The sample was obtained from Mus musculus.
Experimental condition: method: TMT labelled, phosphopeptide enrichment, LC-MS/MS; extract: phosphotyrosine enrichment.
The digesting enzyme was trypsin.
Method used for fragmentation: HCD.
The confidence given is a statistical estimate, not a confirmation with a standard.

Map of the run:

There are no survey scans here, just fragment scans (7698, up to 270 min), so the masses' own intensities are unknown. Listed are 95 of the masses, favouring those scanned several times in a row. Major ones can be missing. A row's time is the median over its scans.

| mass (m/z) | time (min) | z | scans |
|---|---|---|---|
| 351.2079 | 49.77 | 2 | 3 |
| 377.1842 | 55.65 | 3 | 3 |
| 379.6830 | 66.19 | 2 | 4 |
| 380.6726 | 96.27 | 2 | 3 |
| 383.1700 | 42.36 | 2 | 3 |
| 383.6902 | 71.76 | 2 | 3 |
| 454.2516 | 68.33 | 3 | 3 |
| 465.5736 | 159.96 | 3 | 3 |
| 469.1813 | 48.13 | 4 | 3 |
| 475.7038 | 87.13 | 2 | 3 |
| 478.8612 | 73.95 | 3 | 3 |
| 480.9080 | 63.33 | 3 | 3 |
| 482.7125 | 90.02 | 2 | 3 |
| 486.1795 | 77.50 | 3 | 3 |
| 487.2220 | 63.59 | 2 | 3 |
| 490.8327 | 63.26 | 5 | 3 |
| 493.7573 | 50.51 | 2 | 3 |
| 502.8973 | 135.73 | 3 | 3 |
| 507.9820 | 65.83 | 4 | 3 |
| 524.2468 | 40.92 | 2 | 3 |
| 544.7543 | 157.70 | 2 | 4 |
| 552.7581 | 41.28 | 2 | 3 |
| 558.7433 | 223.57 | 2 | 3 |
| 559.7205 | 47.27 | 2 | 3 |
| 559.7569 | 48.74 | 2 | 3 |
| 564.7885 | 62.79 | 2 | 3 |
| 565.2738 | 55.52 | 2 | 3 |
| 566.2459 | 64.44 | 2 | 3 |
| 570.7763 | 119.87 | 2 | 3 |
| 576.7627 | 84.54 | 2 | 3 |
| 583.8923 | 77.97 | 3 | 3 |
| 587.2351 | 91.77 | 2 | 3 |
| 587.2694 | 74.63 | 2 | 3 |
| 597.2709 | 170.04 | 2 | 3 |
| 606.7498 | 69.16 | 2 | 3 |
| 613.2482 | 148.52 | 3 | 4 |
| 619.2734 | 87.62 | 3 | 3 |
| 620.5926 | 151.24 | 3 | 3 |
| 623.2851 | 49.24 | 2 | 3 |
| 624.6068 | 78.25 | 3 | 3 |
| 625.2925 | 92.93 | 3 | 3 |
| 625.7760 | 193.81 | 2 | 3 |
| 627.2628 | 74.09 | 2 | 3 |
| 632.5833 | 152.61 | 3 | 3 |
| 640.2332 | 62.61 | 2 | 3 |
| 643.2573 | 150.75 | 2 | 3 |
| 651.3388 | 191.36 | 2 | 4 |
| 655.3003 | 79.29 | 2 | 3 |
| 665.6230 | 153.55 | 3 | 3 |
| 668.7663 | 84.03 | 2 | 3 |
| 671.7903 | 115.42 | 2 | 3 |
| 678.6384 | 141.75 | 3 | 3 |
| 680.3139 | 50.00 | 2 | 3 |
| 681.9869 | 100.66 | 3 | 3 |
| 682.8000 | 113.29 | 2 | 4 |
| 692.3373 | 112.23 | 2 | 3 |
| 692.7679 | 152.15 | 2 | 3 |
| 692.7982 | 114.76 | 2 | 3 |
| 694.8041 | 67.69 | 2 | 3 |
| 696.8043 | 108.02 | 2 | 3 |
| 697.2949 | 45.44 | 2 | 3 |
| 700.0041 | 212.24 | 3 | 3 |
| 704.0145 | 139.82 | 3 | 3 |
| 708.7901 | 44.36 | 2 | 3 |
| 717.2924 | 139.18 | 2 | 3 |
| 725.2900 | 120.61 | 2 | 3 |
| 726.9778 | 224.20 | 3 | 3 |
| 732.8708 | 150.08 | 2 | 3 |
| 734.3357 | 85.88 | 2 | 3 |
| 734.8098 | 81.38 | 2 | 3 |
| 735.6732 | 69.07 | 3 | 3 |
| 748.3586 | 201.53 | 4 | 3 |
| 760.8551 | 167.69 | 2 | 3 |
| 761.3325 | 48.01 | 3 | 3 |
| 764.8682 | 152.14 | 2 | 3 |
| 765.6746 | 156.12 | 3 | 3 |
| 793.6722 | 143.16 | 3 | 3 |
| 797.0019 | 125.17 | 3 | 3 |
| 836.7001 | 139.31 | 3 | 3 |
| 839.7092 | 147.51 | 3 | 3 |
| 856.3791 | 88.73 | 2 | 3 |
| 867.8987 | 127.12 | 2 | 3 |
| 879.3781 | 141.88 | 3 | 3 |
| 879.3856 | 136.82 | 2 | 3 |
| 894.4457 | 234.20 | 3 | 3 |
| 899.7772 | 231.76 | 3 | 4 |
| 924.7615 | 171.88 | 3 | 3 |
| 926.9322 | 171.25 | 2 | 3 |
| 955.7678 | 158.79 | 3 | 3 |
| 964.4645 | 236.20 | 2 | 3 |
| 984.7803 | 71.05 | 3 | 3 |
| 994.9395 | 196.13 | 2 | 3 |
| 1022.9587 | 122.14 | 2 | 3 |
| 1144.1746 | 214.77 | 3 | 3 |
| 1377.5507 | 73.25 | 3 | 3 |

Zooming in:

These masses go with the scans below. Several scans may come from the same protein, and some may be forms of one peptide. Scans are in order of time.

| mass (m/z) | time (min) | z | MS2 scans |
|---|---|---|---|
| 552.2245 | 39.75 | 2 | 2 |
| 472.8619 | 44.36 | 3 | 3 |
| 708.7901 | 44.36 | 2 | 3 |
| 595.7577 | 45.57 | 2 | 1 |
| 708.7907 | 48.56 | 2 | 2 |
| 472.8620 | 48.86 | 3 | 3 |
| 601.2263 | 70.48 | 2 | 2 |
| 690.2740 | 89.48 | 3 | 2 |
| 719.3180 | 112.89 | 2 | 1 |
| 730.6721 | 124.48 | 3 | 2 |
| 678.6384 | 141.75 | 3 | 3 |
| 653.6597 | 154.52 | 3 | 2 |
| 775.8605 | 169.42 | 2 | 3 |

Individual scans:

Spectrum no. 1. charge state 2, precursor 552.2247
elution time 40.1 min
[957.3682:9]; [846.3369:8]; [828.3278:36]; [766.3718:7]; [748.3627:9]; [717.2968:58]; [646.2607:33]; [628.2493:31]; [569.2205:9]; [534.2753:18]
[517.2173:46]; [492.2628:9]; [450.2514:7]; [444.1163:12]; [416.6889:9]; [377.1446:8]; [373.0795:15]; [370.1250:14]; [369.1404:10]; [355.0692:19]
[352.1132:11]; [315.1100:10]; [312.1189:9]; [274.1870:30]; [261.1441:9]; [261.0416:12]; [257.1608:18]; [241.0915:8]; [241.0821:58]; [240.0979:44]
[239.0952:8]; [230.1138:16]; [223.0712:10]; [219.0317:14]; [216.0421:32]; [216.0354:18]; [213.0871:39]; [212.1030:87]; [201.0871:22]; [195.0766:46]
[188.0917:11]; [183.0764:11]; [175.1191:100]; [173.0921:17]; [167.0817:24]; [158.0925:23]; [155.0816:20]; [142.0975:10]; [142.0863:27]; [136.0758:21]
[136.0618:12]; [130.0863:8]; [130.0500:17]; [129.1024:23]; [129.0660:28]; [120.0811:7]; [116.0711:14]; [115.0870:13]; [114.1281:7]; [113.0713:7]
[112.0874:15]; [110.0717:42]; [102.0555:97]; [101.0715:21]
Marked peaks: 175.1191 [y1 +R], 274.1870 [y2 +V], 517.2173 [y3 +Y(ph)], 646.2607 [y4 +E], 717.2968 [y5 +A], 846.3369 [y6 +E], 158.0925 [y1-NH3], 257.1608 [y2-NH3], 628.2493 [y4-H2O], 828.3278 [y6-H2O], 957.3682 [y7-H2O], 240.0979 [b2-H2O], 241.0821 [b2-NH3], 369.1404 [b3-H2O], 370.1250 [b3-NH3], 569.2205 [b5-H2O], 101.0715 [a1], 230.1138 [a2], 173.0921 [internal-EA-CO], 183.0764 [internal-EA-H2O], 201.0871 [internal-EA], 355.0692 [internal-EY(ph)-H2O], 373.0795 [internal-EY(ph)], 444.1163 [internal-AEY(ph)], 102.0555 [imm. E], 112.0874 [imm. R-NH3], 136.0758 [imm. Y], 216.0421 [imm. Y(ph)]
Interpretation: QEEAEY(ph)VR
Chance of being right: 0.99
Protein: Adapter molecule crk (Crk, Q64010)

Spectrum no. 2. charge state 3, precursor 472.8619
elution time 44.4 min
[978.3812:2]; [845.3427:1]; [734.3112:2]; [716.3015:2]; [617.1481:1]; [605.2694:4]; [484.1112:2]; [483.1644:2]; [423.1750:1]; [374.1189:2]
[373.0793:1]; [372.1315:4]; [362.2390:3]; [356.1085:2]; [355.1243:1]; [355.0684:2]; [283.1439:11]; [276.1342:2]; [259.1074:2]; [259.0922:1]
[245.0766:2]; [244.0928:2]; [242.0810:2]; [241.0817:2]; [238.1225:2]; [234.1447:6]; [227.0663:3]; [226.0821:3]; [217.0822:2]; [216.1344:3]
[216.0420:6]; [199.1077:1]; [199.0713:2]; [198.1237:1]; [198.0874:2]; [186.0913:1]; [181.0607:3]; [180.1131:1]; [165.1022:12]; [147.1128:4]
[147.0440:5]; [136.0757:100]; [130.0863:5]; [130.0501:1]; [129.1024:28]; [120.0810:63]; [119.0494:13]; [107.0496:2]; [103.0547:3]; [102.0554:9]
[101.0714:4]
Marked peaks: 147.1128 [y1 +K], 234.1447 [y2 +S], 362.2390 [y3 +K], 605.2694 [y4 +Y(ph)], 734.3112 [y5 +E], 978.3812 [y7 +DE], 129.1024 [y1-H2O], 130.0863 [y1-NH3], 216.1344 [y2-H2O], 716.3015 [y5-H2O], 845.3427 [y6-H2O], 423.1750 [y6-H2O++], 283.1439 [a2], 217.0822 [internal-DE-CO], 227.0663 [internal-DE-H2O], 241.0817 [internal-EE-H2O], 244.0928 [internal-QD], 245.0766 [internal-DE], 259.0922 [internal-EE], 276.1342 [internal-FQ], 355.0684 [internal-EY(ph)-H2O], 356.1085 [internal-DEE-H2O], 372.1315 [internal-Y(ph)K], 373.0793 [internal-EY(ph)], 374.1189 [internal-DEE], 617.1481 [internal-DEEY(ph)], 101.0714 [imm. Q], 102.0554 [imm. E], 120.0810 [imm. F], 136.0757 [imm. Y], 216.0420 [imm. Y(ph)]
Interpretation: YFQDEEY(ph)KSK
Chance of being right: 0.99
Protein: Synaptic vesicle glycoprotein 2B (Sv2b, Q8BG39)

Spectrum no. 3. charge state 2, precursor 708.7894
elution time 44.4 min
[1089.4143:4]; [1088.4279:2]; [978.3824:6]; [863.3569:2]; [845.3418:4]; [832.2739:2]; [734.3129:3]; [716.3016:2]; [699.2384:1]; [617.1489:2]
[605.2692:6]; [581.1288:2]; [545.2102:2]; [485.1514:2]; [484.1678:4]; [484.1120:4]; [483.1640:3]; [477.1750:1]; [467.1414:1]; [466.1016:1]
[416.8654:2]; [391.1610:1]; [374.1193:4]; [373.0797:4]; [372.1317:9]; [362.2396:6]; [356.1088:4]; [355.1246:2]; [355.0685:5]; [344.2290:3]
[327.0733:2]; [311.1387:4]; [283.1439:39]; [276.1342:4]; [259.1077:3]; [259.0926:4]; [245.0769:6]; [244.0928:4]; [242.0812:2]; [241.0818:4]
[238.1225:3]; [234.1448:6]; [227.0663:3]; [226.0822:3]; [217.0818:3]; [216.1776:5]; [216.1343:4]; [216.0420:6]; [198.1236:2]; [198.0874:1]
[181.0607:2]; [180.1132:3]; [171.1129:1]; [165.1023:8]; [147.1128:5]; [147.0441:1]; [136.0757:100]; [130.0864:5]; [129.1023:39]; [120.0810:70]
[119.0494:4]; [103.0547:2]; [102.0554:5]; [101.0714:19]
Same neutral mass as scan 2, in a different charge state and at about the same time. The peaks in common include scan 2's y1, y2, y3, y4, y5 and y7.
Marked peaks: 147.1128 [y1 +K], 234.1448 [y2 +S], 362.2396 [y3 +K], 605.2692 [y4 +Y(ph)], 734.3129 [y5 +E], 863.3569 [y6 +E], 978.3824 [y7 +D], 311.1387 [b2 +YF], 129.1023 [y1-H2O], 130.0864 [y1-NH3], 216.1343 [y2-H2O], 344.2290 [y3-H2O], 716.3016 [y5-H2O], 845.3418 [y6-H2O], 1088.4279 [y8-H2O], 1089.4143 [y8-NH3], 545.2102 [y8-NH3++], 283.1439 [a2], 217.0818 [internal-DE-CO], 227.0663 [internal-DE-H2O], 241.0818 [internal-EE-H2O], 244.0928 [internal-QD], 245.0769 [internal-DE], 259.0926 [internal-EE], 276.1342 [internal-FQ], 355.0685 [internal-EY(ph)-H2O], 356.1088 [internal-DEE-H2O], 372.1317 [internal-Y(ph)K], 373.0797 [internal-EY(ph)], 374.1193 [internal-DEE], 391.1610 [internal-FQD], 617.1489 [internal-DEEY(ph)], 101.0714 [imm. Q], 102.0554 [imm. E], 120.0810 [imm. F], 136.0757 [imm. Y], 216.0420 [imm. Y(ph)]
Interpretation: YFQDEEY(ph)KSK
Chance of being right: 0.99
Protein: Synaptic vesicle glycoprotein 2B (Sv2b, Q8BG39)

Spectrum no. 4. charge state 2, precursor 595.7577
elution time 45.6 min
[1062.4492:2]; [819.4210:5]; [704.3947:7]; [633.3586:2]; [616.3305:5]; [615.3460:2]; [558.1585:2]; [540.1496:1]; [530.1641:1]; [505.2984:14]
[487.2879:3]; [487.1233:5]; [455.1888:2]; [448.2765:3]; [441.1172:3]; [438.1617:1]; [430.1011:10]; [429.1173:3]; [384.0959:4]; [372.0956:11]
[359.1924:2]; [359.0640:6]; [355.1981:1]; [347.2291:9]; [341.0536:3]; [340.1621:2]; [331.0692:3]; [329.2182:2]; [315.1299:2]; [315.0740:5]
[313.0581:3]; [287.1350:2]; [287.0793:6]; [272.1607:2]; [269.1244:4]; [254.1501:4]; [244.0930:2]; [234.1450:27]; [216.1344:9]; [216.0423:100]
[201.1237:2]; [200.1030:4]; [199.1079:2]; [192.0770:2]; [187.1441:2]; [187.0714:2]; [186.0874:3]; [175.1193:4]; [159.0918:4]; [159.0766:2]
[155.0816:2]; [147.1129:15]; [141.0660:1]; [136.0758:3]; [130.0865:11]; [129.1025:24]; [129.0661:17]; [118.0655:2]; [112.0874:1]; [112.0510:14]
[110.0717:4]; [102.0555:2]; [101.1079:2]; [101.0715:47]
Marked peaks: 147.1129 [y1 +K], 234.1450 [y2 +S], 347.2291 [y3 +L], 448.2765 [y4 +T], 505.2984 [y5 +G], 633.3586 [y6 +Q], 704.3947 [y7 +A], 819.4210 [y8 +D], 1062.4492 [y9 +Y(ph)], 129.0661 [b2 +GA], 372.0956 [b3 +Y(ph)], 487.1233 [b4 +D], 558.1585 [b5 +A], 129.1025 [y1-H2O], 130.0865 [y1-NH3], 216.1344 [y2-H2O], 329.2182 [y3-H2O], 487.2879 [y5-H2O], 615.3460 [y6-H2O], 616.3305 [y6-NH3], 540.1496 [b5-H2O], 101.0715 [a2], 530.1641 [a5], 141.0660 [internal-GT-H2O], 159.0766 [internal-GT], 186.0874 [internal-QG], 187.0714 [internal-DA], 200.1030 [internal-AQ], 201.1237 [internal-LS], 254.1501 [internal-GTL-H2O], 269.1244 [internal-QGT-H2O], 272.1607 [internal-GTL], 287.0793 [internal-AY(ph)-CO], 287.1350 [internal-QGT], 315.0740 [internal-AY(ph)], 315.1299 [internal-DAQ], 331.0692 [internal-Y(ph)D-CO], 359.0640 [internal-Y(ph)D], 359.1924 [internal-GTLS], 430.1011 [internal-AY(ph)D], 101.1079 [imm. K], 136.0758 [imm. Y], 216.0423 [imm. Y(ph)]
Interpretation: GAY(ph)DAQGTLSK
Chance of being right: 0.99
Protein: Isoform 4 of Myelin basic protein (Mbp, P04370-4) (or a close relative)

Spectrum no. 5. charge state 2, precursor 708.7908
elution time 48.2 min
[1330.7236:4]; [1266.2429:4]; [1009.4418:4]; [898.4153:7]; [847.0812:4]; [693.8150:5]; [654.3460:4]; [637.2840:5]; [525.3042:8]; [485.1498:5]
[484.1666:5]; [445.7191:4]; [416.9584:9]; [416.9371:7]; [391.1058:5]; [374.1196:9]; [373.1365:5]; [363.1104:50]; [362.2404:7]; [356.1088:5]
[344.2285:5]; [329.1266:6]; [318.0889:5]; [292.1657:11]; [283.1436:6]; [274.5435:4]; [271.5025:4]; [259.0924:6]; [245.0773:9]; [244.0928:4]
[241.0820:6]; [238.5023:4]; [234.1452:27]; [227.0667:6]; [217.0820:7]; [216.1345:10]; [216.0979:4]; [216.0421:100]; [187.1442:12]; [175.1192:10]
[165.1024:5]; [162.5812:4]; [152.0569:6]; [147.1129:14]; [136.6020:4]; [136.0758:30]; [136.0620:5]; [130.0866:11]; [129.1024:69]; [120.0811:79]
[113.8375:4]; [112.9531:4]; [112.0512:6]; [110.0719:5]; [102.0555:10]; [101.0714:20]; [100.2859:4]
Same precursor as scan 3, but 4 min later. A modification may sit on another residue here, which would move the fragments between the two sites. The peaks in common include that scan's y1, y2 and y3.
Marked peaks: 147.1129 [y1 +K], 234.1452 [y2 +S], 362.2404 [y3 +K], 525.3042 [y4 +Y], 654.3460 [y5 +E], 898.4153 [y7 +DE], 391.1058 [b2 +Y(ph)F], 129.1024 [y1-H2O], 130.0866 [y1-NH3], 216.1345 [y2-H2O], 344.2285 [y3-H2O], 1009.4418 [y8-NH3], 216.0421 [a1], 363.1104 [a2], 216.0979 [internal-QD-CO], 217.0820 [internal-DE-CO], 227.0667 [internal-DE-H2O], 241.0820 [internal-EE-H2O], 244.0928 [internal-QD], 245.0773 [internal-DE], 259.0924 [internal-EE], 292.1657 [internal-YK], 356.1088 [internal-DEE-H2O], 373.1365 [internal-QDE], 374.1196 [internal-DEE], 101.0714 [imm. Q], 102.0555 [imm. E], 120.0811 [imm. F], 136.0758 [imm. Y]
Interpretation: Y(ph)FQDEEYKSK
Chance of being right: 0.98
Protein: Synaptic vesicle glycoprotein 2B (Sv2b, Q8BG39)

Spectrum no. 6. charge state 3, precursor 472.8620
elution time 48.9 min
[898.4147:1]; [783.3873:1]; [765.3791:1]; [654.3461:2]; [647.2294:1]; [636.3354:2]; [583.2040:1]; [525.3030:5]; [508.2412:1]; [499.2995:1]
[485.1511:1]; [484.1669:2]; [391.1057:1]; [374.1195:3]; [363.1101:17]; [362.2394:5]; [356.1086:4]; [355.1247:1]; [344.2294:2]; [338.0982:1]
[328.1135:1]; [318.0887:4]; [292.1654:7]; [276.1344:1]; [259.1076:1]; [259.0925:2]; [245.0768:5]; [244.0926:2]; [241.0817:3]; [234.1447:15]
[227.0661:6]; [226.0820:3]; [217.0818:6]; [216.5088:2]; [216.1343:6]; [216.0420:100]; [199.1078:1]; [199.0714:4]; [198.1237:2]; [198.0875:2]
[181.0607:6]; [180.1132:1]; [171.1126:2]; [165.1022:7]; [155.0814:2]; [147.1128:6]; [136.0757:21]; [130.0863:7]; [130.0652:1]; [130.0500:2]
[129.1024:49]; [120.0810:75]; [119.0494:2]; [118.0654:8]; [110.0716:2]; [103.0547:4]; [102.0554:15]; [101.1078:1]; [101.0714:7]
Same neutral mass as scan 3, at another charge, but 5 min later. A modification may sit on another residue here, which would move the fragments between the two sites. Shared peaks include that scan's y1, y2 and y3.
Marked peaks: 147.1128 [y1 +K], 234.1447 [y2 +S], 362.2394 [y3 +K], 525.3030 [y4 +Y], 654.3461 [y5 +E], 783.3873 [y6 +E], 898.4147 [y7 +D], 391.1057 [b2 +Y(ph)F], 129.1024 [y1-H2O], 130.0863 [y1-NH3], 216.1343 [y2-H2O], 344.2294 [y3-H2O], 636.3354 [y5-H2O], 765.3791 [y6-H2O], 216.0420 [a1], 363.1101 [a2], 217.0818 [internal-DE-CO], 227.0661 [internal-DE-H2O], 241.0817 [internal-EE-H2O], 244.0926 [internal-QD], 245.0768 [internal-DE], 259.0925 [internal-EE], 276.1344 [internal-FQ], 292.1654 [internal-YK], 356.1086 [internal-DEE-H2O], 374.1195 [internal-DEE], 508.2412 [internal-EYKS], 101.0714 [imm. Q], 101.1078 [imm. K], 102.0554 [imm. E], 120.0810 [imm. F], 136.0757 [imm. Y]
Interpretation: Y(ph)FQDEEYKSK
Chance of being right: 0.98
Protein: Synaptic vesicle glycoprotein 2B (Sv2b, Q8BG39)

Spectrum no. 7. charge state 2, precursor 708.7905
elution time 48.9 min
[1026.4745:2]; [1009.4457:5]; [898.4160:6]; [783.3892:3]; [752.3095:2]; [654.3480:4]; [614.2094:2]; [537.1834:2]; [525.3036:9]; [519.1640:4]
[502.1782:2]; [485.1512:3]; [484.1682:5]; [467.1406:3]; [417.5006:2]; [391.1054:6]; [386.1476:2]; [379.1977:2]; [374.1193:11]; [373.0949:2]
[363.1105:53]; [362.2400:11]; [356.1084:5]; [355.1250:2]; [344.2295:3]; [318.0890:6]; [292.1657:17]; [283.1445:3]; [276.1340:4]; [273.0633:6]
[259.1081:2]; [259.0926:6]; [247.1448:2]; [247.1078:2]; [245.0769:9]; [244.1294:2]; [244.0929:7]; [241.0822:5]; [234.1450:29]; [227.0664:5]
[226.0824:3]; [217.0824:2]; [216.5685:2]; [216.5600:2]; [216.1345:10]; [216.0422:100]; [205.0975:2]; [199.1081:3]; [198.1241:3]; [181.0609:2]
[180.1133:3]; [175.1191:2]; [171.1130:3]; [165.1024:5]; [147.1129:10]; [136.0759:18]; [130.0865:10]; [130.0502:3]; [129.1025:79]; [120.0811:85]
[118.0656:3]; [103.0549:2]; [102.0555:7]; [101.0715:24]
Same precursor as scan 5. Recurring here: scan 5's b2, y1, y2, y3, y4, y5 and y7.
Marked peaks: 147.1129 [y1 +K], 234.1450 [y2 +S], 362.2400 [y3 +K], 525.3036 [y4 +Y], 654.3480 [y5 +E], 783.3892 [y6 +E], 898.4160 [y7 +D], 1026.4745 [y8 +Q], 391.1054 [b2 +Y(ph)F], 519.1640 [b3 +Q], 129.1025 [y1-H2O], 130.0865 [y1-NH3], 216.1345 [y2-H2O], 344.2295 [y3-H2O], 1009.4457 [y8-NH3], 373.0949 [b2-H2O], 216.0422 [a1], 363.1105 [a2], 217.0824 [internal-DE-CO], 227.0664 [internal-DE-H2O], 241.0822 [internal-EE-H2O], 244.0929 [internal-QD], 245.0769 [internal-DE], 259.0926 [internal-EE], 276.1340 [internal-FQ], 292.1657 [internal-YK], 356.1084 [internal-DEE-H2O], 374.1193 [internal-DEE], 379.1977 [internal-YKS], 502.1782 [internal-QDEE], 537.1834 [internal-DEEY], 101.0715 [imm. Q], 102.0555 [imm. E], 120.0811 [imm. F], 136.0759 [imm. Y]
Interpretation: Y(ph)FQDEEYKSK
Chance of being right: 0.98
Protein: Synaptic vesicle glycoprotein 2B (Sv2b, Q8BG39)

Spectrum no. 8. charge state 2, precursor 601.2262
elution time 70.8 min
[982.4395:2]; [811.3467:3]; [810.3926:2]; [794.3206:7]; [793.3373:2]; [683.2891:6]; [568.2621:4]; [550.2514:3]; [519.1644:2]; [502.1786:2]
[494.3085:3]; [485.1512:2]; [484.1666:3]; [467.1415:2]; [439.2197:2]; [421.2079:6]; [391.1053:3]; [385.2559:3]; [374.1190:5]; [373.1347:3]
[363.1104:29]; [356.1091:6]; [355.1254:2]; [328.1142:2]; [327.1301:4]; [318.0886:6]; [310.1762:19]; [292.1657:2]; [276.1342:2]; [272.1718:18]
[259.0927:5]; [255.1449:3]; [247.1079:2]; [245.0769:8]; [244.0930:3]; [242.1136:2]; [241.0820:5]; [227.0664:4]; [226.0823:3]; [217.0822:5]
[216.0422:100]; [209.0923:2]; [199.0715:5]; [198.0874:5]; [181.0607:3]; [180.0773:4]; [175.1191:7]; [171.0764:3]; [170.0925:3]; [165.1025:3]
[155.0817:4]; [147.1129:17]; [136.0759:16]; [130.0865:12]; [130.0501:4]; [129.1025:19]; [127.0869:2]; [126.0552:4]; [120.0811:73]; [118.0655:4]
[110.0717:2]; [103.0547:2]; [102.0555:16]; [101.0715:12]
Against scan 6, the neutral mass is about 215.13 Da lighter. Recurring here: scan 6's b2 and y1. Moved by the same mass: that scan's y4 to 310.1762 (y2 here), y5 to 439.2197 (y3 here), y6 to 568.2621 (y4 here), y7 to 683.2891 (y5 here).
Marked peaks: 147.1129 [y1 +K], 310.1762 [y2 +Y], 439.2197 [y3 +E], 568.2621 [y4 +E], 683.2891 [y5 +D], 811.3467 [y6 +Q], 391.1053 [b2 +Y(ph)F], 519.1644 [b3 +Q], 129.1025 [y1-H2O], 130.0865 [y1-NH3], 292.1657 [y2-H2O], 421.2079 [y3-H2O], 550.2514 [y4-H2O], 793.3373 [y6-H2O], 794.3206 [y6-NH3], 216.0422 [a1], 363.1104 [a2], 217.0822 [internal-DE-CO], 227.0664 [internal-DE-H2O], 241.0820 [internal-EE-H2O], 244.0930 [internal-QD], 245.0769 [internal-DE], 259.0927 [internal-EE], 276.1342 [internal-FQ], 355.1254 [internal-QDE-H2O], 356.1091 [internal-DEE-H2O], 373.1347 [internal-QDE], 374.1190 [internal-DEE], 502.1786 [internal-QDEE], 101.0715 [imm. Q], 102.0555 [imm. E], 120.0811 [imm. F], 136.0759 [imm. Y]
Interpretation: Y(ph)FQDEEYK
Chance of being right: 0.99
Protein: Synaptic vesicle glycoprotein 2B (Sv2b, Q8BG39)

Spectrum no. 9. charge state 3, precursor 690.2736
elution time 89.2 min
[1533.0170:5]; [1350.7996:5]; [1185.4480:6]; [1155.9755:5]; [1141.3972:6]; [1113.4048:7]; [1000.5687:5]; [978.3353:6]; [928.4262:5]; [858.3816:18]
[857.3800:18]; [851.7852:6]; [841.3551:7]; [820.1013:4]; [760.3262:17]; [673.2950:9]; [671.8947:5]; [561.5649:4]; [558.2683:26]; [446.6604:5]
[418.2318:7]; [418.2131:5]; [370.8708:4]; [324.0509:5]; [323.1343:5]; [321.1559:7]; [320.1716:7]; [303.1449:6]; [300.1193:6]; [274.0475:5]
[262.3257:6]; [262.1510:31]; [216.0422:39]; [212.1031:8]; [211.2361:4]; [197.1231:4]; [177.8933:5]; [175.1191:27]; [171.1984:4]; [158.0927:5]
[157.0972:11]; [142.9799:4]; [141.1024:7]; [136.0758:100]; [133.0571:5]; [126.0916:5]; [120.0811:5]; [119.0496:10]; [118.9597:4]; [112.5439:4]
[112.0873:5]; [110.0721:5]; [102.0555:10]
Marked peaks: 175.1191 [y1 +R], 558.2683 [y4 +GYY], 673.2950 [y5 +D], 760.3262 [y6 +S], 857.3800 [y7 +P], 320.1716 [b2 +YR], 978.3353 [b7], 1141.3972 [b8 +Y], 158.0927 [y1-NH3], 321.1559 [y2-NH3], 303.1449 [b2-NH3], 1113.4048 [a8], 300.1193 [internal-PSD], 102.0555 [imm. E], 112.0873 [imm. R-NH3], 136.0758 [imm. Y], 216.0422 [imm. Y(ph)], 858.3816 [y7 iso1]
Interpretation: YRDNY(ph)EGYAPSDGYYR
Chance of being right: 0.80
Lower-ranked matches: YRDNYEGY(ph)APSDGYYR (0.15)
Protein: Synaptic vesicle glycoprotein 2B (Sv2b, Q8BG39)

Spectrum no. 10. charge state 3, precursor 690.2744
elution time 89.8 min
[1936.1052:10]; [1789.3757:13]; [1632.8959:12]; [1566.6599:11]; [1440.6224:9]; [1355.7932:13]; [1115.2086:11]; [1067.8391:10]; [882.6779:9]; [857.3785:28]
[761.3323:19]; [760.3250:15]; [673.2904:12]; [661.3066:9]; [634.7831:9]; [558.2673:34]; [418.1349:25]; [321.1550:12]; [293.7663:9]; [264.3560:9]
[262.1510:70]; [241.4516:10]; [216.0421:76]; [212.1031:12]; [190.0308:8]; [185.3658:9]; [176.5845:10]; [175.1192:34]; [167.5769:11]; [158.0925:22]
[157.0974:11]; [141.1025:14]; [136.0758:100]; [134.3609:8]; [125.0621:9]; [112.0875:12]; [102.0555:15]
Marked peaks: 175.1192 [y1 +R], 558.2673 [y4 +GYY], 673.2904 [y5 +D], 760.3250 [y6 +S], 857.3785 [y7 +P], 158.0925 [y1-NH3], 321.1550 [y2-NH3], 102.0555 [imm. E], 112.0875 [imm. R-NH3], 136.0758 [imm. Y], 216.0421 [imm. Y(ph)]
Interpretation: YRDNYEGY(ph)APSDGYYR
Chance of being right: 0.50
Lower-ranked matches: YRDNY(ph)EGYAPSDGYYR (0.35)
Protein: Synaptic vesicle glycoprotein 2B (Sv2b, Q8BG39)

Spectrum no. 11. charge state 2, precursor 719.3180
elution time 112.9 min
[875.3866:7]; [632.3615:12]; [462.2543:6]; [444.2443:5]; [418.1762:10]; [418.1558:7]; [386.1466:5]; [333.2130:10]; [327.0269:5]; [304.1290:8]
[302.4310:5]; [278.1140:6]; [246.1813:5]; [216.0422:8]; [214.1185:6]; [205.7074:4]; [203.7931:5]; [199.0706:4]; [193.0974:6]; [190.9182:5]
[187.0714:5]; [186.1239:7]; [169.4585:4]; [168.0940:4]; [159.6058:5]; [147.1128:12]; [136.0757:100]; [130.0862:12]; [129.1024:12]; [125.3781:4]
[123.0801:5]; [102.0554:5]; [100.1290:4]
Marked peaks: 147.1128 [y1 +K], 246.1813 [y2 +V], 333.2130 [y3 +S], 462.2543 [y4 +E], 632.3615 [y6 +GI], 875.3866 [y7 +Y(ph)], 187.0714 [b2 +EG], 129.1024 [y1-H2O], 130.0862 [y1-NH3], 444.2443 [y4-H2O], 102.0554 [a1], 186.1239 [internal-NV-CO], 214.1185 [internal-NV], 278.1140 [internal-YN], 136.0757 [imm. Y], 216.0422 [imm. Y(ph)]
Interpretation: EGYNVY(ph)GIESVK
Chance of being right: 0.90
Lower-ranked matches: EGY(ph)NVYGIESVK (0.10)
Protein: Glutamate receptor 2 (Gria2, P23819)

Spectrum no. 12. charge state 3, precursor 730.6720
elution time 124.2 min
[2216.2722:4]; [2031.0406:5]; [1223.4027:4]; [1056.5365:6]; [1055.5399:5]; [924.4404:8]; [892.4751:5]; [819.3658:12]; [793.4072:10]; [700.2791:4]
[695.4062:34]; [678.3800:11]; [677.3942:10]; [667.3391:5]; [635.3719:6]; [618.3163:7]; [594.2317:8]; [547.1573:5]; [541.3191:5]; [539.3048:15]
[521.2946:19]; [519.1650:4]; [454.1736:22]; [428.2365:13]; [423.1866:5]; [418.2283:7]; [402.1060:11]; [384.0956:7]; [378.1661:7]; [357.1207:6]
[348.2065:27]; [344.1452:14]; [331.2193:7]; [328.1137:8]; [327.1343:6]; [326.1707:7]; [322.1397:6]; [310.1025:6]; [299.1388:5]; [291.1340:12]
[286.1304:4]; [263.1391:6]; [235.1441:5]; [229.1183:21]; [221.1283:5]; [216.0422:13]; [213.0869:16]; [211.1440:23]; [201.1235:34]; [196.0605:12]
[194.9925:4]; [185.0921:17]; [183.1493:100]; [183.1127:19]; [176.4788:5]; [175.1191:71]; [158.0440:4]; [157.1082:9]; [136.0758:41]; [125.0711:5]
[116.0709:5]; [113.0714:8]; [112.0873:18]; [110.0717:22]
Marked peaks: 175.1191 [y1 +R], 331.2193 [y2 +R], 695.4062 [y5 +HIN], 348.2065 [y5++], 618.3163 [y9++], 229.1183 [b2 +ID], 344.1452 [b3 +D], 157.1082 [y1-H2O], 428.2365 [y3-NH3], 541.3191 [y4-NH3], 678.3800 [y5-NH3], 793.4072 [y6-NH3], 892.4751 [y7-NH3], 1055.5399 [y8-NH3], 423.1866 [b4-H2O], 201.1235 [a2], 322.1397 [internal-GTY], 326.1707 [internal-DPI], 328.1137 [internal-DDP], 378.1661 [internal-YVD], 384.0956 [internal-Y(ph)GT-H2O], 402.1060 [internal-Y(ph)GT], 454.1736 [internal-PIY(ph)], 521.2946 [internal-HINR], 110.0717 [imm. H], 112.0873 [imm. R-NH3], 136.0758 [imm. Y], 216.0422 [imm. Y(ph)], 1056.5365 [y8-NH3 iso1]
Interpretation: IDDPIY(ph)GTYYVDHINRR
Chance of being right: 0.80
Lower-ranked matches: IDDPIYGT(ph)YYVDHINRR (0.05)
Protein: Membrane-associated guanylate kinase, WW and PDZ domain-containing protein 2 (Magi2, Q9WVQ1)

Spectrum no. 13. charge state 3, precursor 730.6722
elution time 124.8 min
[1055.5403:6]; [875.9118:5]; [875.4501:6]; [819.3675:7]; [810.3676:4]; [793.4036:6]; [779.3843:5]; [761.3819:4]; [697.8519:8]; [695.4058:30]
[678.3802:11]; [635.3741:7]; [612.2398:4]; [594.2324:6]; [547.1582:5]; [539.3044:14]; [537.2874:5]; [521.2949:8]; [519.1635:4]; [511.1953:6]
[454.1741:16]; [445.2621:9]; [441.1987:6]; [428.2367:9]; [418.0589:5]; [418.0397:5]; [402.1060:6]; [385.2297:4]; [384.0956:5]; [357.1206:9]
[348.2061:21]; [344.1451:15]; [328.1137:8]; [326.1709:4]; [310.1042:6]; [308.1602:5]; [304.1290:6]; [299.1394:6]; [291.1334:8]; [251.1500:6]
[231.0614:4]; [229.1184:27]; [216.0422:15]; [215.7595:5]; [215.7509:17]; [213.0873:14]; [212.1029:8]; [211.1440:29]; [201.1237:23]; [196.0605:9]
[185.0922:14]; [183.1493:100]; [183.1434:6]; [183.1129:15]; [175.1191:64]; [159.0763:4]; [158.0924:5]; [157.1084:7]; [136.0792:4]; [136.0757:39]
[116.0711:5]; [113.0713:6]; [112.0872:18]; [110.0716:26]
Marked peaks: 175.1191 [y1 +R], 445.2621 [y3 +NR], 695.4058 [y5 +HI], 348.2061 [y5++], 229.1184 [b2 +ID], 344.1451 [b3 +D], 441.1987 [b4 +P], 157.1084 [y1-H2O], 158.0924 [y1-NH3], 428.2367 [y3-NH3], 678.3802 [y5-NH3], 793.4036 [y6-NH3], 1055.5403 [y8-NH3], 201.1237 [a2], 326.1709 [internal-DPI], 328.1137 [internal-DDP], 384.0956 [internal-Y(ph)GT-H2O], 402.1060 [internal-Y(ph)GT], 454.1741 [internal-PIY(ph)], 511.1953 [internal-PIY(ph)G], 521.2949 [internal-HINR], 612.2398 [internal-PIY(ph)GT], 110.0716 [imm. H], 112.0872 [imm. R-NH3], 136.0757 [imm. Y], 216.0422 [imm. Y(ph)]
Interpretation: IDDPIY(ph)GTYYVDHINRR
Chance of being right: 0.65
Lower-ranked matches: IDDPIYGTY(ph)YVDHINRR (0.15)
Protein: Membrane-associated guanylate kinase, WW and PDZ domain-containing protein 2 (Magi2, Q9WVQ1)

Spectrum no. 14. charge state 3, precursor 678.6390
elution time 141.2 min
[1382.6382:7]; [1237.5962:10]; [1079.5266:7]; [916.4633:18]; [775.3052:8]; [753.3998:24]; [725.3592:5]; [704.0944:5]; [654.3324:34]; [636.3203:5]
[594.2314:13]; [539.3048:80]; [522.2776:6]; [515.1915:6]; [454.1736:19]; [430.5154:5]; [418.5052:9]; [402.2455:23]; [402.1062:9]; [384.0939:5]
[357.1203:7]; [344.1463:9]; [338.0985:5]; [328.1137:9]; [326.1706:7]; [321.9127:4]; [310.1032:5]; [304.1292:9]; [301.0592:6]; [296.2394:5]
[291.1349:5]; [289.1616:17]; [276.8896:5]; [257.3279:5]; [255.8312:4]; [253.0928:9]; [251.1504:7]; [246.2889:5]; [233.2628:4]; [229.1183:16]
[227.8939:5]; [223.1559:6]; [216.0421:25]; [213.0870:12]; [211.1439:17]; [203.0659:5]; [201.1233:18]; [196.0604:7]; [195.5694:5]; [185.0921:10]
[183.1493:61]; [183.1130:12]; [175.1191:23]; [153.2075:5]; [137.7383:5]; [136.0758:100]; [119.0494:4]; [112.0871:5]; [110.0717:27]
Marked peaks: 175.1191 [y1 +R], 289.1616 [y2 +N], 402.2455 [y3 +I], 539.3048 [y4 +H], 654.3324 [y5 +D], 753.3998 [y6 +V], 916.4633 [y7 +Y], 1079.5266 [y8 +Y], 1237.5962 [y10 +GT], 229.1183 [b2 +ID], 344.1463 [b3 +D], 522.2776 [y4-NH3], 636.3203 [y5-H2O], 201.1233 [a2], 183.1493 [internal-PI-CO], 185.0921 [internal-DP-CO], 211.1439 [internal-PI], 213.0870 [internal-DP], 223.1559 [internal-HI-CO], 251.1504 [internal-HI], 253.0928 [internal-DH], 301.0592 [internal-Y(ph)G], 326.1706 [internal-DPI], 328.1137 [internal-DDP], 357.1203 [internal-IY(ph)], 384.0939 [internal-Y(ph)GT-H2O], 402.1062 [internal-Y(ph)GT], 454.1736 [internal-PIY(ph)], 515.1915 [internal-IY(ph)GT], 775.3052 [internal-PIY(ph)GTY], 110.0717 [imm. H], 112.0871 [imm. R-NH3], 136.0758 [imm. Y], 216.0421 [imm. Y(ph)]
Interpretation: IDDPIY(ph)GTYYVDHINR
Chance of being right: 0.95
Protein: Membrane-associated guanylate kinase, WW and PDZ domain-containing protein 2 (Magi2, Q9WVQ1)

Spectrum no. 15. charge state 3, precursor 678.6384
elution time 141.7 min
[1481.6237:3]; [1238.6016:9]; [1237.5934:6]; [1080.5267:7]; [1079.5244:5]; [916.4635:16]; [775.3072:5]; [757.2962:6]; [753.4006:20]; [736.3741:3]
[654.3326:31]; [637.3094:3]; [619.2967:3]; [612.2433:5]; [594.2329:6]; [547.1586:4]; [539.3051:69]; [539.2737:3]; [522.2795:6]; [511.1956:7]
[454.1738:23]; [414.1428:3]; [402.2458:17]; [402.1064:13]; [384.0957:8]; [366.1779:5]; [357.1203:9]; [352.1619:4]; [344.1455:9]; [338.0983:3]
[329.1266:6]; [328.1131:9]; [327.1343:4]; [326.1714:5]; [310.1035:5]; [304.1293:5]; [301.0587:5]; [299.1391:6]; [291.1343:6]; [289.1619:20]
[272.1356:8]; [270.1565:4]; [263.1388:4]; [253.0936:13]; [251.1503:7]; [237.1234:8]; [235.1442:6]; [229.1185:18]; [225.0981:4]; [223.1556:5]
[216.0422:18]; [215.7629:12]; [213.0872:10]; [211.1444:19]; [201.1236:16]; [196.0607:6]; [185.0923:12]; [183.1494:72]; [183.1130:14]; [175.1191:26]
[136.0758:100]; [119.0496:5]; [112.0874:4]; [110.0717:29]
The same precursor as scan 14. Recurring here: scan 14's y2, y3, y4, y5, y6, y7, y8 and y10.
Marked peaks: 175.1191 [y1 +R], 289.1619 [y2 +N], 402.2458 [y3 +I], 539.3051 [y4 +H], 270.1565 [y4++], 654.3326 [y5 +D], 753.4006 [y6 +V], 916.4635 [y7 +Y], 1079.5244 [y8 +Y], 1237.5934 [y10 +GT], 619.2967 [y10++], 229.1185 [b2 +ID], 344.1455 [b3 +D], 272.1356 [y2-NH3], 522.2795 [y4-NH3], 637.3094 [y5-NH3], 736.3741 [y6-NH3], 201.1236 [a2], 183.1494 [internal-PI-CO], 185.0923 [internal-DP-CO], 211.1444 [internal-PI], 213.0872 [internal-DP], 223.1556 [internal-HI-CO], 225.0981 [internal-DH-CO], 235.1442 [internal-YV-CO], 251.1503 [internal-HI], 253.0936 [internal-DH], 263.1388 [internal-YV], 299.1391 [internal-YY-CO], 301.0587 [internal-Y(ph)G], 326.1714 [internal-DPI], 327.1343 [internal-YY], 328.1131 [internal-DDP], 329.1266 [internal-IY(ph)-CO], 352.1619 [internal-VDH], 357.1203 [internal-IY(ph)], 366.1779 [internal-DHI], 384.0957 [internal-Y(ph)GT-H2O], 402.1064 [internal-Y(ph)GT], 414.1428 [internal-IY(ph)G], 454.1738 [internal-PIY(ph)], 511.1956 [internal-PIY(ph)G], 612.2433 [internal-PIY(ph)GT], 775.3072 [internal-PIY(ph)GTY], 110.0717 [imm. H], 112.0874 [imm. R-NH3], 136.0758 [imm. Y], 216.0422 [imm. Y(ph)], 1238.6016 [y10 iso1]
Interpretation: IDDPIY(ph)GTYYVDHINR
Chance of being right: 0.99
Protein: Membrane-associated guanylate kinase, WW and PDZ domain-containing protein 2 (Magi2, Q9WVQ1)

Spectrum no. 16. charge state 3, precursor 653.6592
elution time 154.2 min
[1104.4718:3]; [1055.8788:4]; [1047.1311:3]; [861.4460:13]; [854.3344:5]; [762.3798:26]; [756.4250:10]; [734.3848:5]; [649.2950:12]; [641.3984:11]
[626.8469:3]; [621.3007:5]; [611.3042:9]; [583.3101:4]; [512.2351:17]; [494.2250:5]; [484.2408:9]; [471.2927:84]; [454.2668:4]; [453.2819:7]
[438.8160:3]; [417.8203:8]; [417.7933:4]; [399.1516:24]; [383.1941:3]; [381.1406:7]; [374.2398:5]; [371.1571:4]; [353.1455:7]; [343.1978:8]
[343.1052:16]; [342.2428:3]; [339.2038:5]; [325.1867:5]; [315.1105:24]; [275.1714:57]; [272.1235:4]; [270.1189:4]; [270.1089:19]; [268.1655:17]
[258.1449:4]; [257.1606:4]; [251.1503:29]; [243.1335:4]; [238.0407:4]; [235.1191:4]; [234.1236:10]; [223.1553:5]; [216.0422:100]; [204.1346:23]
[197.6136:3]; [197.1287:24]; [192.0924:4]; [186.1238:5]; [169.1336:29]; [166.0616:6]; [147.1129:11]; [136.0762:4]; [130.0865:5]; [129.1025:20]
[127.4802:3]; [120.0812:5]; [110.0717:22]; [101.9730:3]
Marked peaks: 147.1129 [y1 +K], 204.1346 [y2 +G], 275.1714 [y3 +A], 374.2398 [y4 +V], 471.2927 [y5 +P], 641.3984 [y7 +GI], 756.4250 [y8 +D], 251.1503 [b2 +LH], 649.2950 [b6], 762.3798 [b7 +L], 861.4460 [b8 +V], 1104.4718 [b9 +Y(ph)], 129.1025 [y1-H2O], 130.0865 [y1-NH3], 186.1238 [y2-H2O], 257.1606 [y3-H2O], 258.1449 [y3-NH3], 454.2668 [y5-NH3], 223.1553 [a2], 621.3007 [a6], 734.3848 [a7], 169.1336 [internal-PV-CO], 197.1287 [internal-PV], 235.1191 [internal-HP], 243.1335 [internal-EL], 268.1655 [internal-GIP], 270.1089 [internal-PGD], 272.1235 [internal-VDG], 315.1105 [internal-VY(ph)-CO], 325.1867 [internal-PVAG], 343.1052 [internal-VY(ph)], 383.1941 [internal-DGIP], 399.1516 [internal-PGDE], 512.2351 [internal-PGDEL], 611.3042 [internal-PGDELV], 110.0717 [imm. H], 136.0762 [imm. Y], 216.0422 [imm. Y(ph)]
Interpretation: LHPGDELVY(ph)VDGIPVAGK
Chance of being right: 0.99
Protein: Membrane-associated guanylate kinase, WW and PDZ domain-containing protein 2 (Magi2, Q9WVQ1)

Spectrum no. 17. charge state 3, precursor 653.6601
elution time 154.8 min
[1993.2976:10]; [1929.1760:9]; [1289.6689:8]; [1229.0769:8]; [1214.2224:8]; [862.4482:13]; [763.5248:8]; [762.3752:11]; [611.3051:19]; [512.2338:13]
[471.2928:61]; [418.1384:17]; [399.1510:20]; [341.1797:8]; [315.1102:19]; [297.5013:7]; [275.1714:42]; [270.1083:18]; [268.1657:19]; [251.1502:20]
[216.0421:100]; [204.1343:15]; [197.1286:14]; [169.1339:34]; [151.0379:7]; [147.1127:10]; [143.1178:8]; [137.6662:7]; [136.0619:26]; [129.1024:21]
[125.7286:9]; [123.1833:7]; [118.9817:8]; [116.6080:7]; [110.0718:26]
The same precursor as scan 16. Shared peaks include scan 16's b2, b7, y1, y2, y3 and y5.
Marked peaks: 147.1127 [y1 +K], 204.1343 [y2 +G], 275.1714 [y3 +A], 471.2928 [y5 +PV], 251.1502 [b2 +LH], 762.3752 [b7], 129.1024 [y1-H2O], 268.1657 [internal-GIP], 270.1083 [internal-PGD], 399.1510 [internal-PGDE], 512.2338 [internal-PGDEL], 611.3051 [internal-PGDELV], 110.0718 [imm. H], 216.0421 [imm. Y(ph)]
Interpretation: LHPGDELVY(ph)VDGIPVAGK
Chance of being right: 0.90
Protein: Membrane-associated guanylate kinase, WW and PDZ domain-containing protein 2 (Magi2, Q9WVQ1)

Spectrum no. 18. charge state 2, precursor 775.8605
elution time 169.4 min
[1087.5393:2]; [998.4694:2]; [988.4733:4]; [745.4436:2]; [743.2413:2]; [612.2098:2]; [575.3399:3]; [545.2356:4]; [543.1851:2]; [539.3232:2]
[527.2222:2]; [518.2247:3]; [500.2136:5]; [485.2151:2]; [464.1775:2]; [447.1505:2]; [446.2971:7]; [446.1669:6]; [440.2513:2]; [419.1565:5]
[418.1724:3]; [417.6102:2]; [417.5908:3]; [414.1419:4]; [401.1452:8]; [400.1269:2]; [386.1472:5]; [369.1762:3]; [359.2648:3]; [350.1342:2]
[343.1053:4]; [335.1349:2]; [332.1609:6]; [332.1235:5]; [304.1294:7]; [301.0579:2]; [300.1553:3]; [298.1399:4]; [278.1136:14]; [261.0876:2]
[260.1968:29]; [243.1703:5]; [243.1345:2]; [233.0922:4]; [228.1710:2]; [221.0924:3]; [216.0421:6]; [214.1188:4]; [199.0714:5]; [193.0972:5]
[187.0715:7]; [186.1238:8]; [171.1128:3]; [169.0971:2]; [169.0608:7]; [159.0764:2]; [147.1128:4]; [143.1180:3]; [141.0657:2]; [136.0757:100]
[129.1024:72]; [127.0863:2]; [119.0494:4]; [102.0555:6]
Compared with scan 11, this peptide measures about 113.09 Da heavier. Shared peaks include scan 11's b2. Moved by the same mass: that scan's y1 to 260.1968 (y2 here), y2 to 359.2648 (y3 here), y3 to 446.2971 (y4 here), y4 to 575.3399 (y5 here), y6 to 745.4436 (y7 here).
Marked peaks: 260.1968 [y2 +KI], 359.2648 [y3 +V], 446.2971 [y4 +S], 575.3399 [y5 +E], 745.4436 [y7 +GI], 988.4733 [y8 +Y(ph)], 1087.5393 [y9 +V], 187.0715 [b2 +EG], 350.1342 [b3 +Y], 464.1775 [b4 +N], 243.1703 [y2-NH3], 169.0608 [b2-H2O], 332.1235 [b3-H2O], 446.1669 [b4-H2O], 447.1505 [b4-NH3], 545.2356 [b5-H2O], 102.0555 [a1], 159.0764 [a2], 143.1180 [internal-GI-CO], 171.1128 [internal-GI], 186.1238 [internal-NV-CO], 193.0972 [internal-GY-CO], 214.1188 [internal-NV], 221.0924 [internal-GY], 228.1710 [internal-VK], 243.1345 [internal-IE], 278.1136 [internal-YN], 300.1553 [internal-GIE], 301.0579 [internal-Y(ph)G], 335.1349 [internal-GYN], 343.1053 [internal-VY(ph)], 400.1269 [internal-VY(ph)G], 414.1419 [internal-Y(ph)GI], 543.1851 [internal-Y(ph)GIE], 136.0757 [imm. Y], 216.0421 [imm. Y(ph)]
Interpretation: EGYNVY(ph)GIESVKI
Chance of being right: 0.99
Protein: Glutamate receptor 2 (Gria2, P23819)

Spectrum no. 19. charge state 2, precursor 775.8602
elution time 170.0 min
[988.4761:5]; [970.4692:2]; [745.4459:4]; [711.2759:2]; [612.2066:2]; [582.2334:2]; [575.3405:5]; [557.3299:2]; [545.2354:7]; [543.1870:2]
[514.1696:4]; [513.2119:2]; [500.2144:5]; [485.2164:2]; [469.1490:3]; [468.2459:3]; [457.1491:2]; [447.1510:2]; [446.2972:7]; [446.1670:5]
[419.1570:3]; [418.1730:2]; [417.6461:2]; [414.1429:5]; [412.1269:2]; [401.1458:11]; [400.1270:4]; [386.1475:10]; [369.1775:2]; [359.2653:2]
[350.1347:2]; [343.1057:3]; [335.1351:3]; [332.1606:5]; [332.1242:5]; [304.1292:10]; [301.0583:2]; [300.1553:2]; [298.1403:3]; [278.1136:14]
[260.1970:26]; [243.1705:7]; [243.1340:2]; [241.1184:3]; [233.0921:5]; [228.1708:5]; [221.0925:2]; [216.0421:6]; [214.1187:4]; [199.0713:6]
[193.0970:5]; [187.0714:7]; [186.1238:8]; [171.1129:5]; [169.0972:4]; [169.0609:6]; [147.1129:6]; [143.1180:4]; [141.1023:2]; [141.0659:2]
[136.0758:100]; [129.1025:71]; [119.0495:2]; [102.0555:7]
Same precursor as scan 18. Shared peaks include that scan's b2, b3, y2, y3, y4, y5, y7 and y8.
Marked peaks: 260.1970 [y2 +KI], 359.2653 [y3 +V], 446.2972 [y4 +S], 575.3405 [y5 +E], 745.4459 [y7 +GI], 988.4761 [y8 +Y(ph)], 187.0714 [b2 +EG], 350.1347 [b3 +Y], 243.1705 [y2-NH3], 557.3299 [y5-H2O], 970.4692 [y8-H2O], 169.0609 [b2-H2O], 332.1242 [b3-H2O], 446.1670 [b4-H2O], 447.1510 [b4-NH3], 545.2354 [b5-H2O], 102.0555 [a1], 143.1180 [internal-GI-CO], 171.1129 [internal-GI], 186.1238 [internal-NV-CO], 193.0970 [internal-GY-CO], 214.1187 [internal-NV], 221.0925 [internal-GY], 228.1708 [internal-VK], 243.1340 [internal-IE], 278.1136 [internal-YN], 300.1553 [internal-GIE], 301.0583 [internal-Y(ph)G], 335.1351 [internal-GYN], 343.1057 [internal-VY(ph)], 400.1270 [internal-VY(ph)G], 414.1429 [internal-Y(ph)GI], 457.1491 [internal-NVY(ph)], 513.2119 [internal-VY(ph)GI], 514.1696 [internal-NVY(ph)G], 543.1870 [internal-Y(ph)GIE], 136.0758 [imm. Y], 216.0421 [imm. Y(ph)]
Interpretation: EGYNVY(ph)GIESVKI
Chance of being right: 0.99
Protein: Glutamate receptor 2 (Gria2, P23819)

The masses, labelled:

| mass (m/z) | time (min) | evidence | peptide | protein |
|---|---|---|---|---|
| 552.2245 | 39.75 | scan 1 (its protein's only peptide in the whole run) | QEEAEY(ph)VR | Crk (rests on one peptide) |
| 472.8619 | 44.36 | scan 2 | YFQDEEY(ph)KSK | Sv2b |
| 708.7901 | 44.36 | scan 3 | YFQDEEY(ph)KSK | Sv2b |
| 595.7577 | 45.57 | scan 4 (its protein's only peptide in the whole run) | GAY(ph)DAQGTLSK | Mbp (or a close relative) (rests on one peptide) |
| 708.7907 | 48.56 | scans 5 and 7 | Y(ph)FQDEEYKSK | Sv2b |
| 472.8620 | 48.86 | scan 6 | Y(ph)FQDEEYKSK | Sv2b |
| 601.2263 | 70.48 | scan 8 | Y(ph)FQDEEYK | Sv2b |
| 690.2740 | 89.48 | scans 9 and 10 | YRDNY(ph)EGYAPSDGYYR (site uncertain) | Sv2b |
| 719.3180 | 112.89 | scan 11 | EGYNVY(ph)GIESVK (site uncertain) | Gria2 |
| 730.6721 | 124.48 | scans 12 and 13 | IDDPIY(ph)GTYYVDHINRR (site uncertain) | Magi2 |
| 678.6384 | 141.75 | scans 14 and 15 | IDDPIY(ph)GTYYVDHINR | Magi2 |
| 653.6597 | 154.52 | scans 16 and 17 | LHPGDELVY(ph)VDGIPVAGK | Magi2 |
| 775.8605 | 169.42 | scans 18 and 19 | EGYNVY(ph)GIESVKI | Gria2 |

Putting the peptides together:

- Scans 2, 3, 5, 6, 7, 8, 9 and 10: 3 peptides of Synaptic vesicle glycoprotein 2B (Sv2b, Q8BG39). These scans cover residues 6-21 and 417-426 of its 683 residues.
- Scans 11, 18 and 19: 2 peptides of Glutamate receptor 2 (Gria2, P23819). These scans cover residues 871-883 of its 883 residues.
- Scans 12, 13, 14, 15, 16 and 17: 3 peptides of Membrane-associated guanylate kinase, WW and PDZ domain-containing protein 2 (Magi2, Q9WVQ1). These scans cover residues 356-372 and 818-835 of its 1275 residues.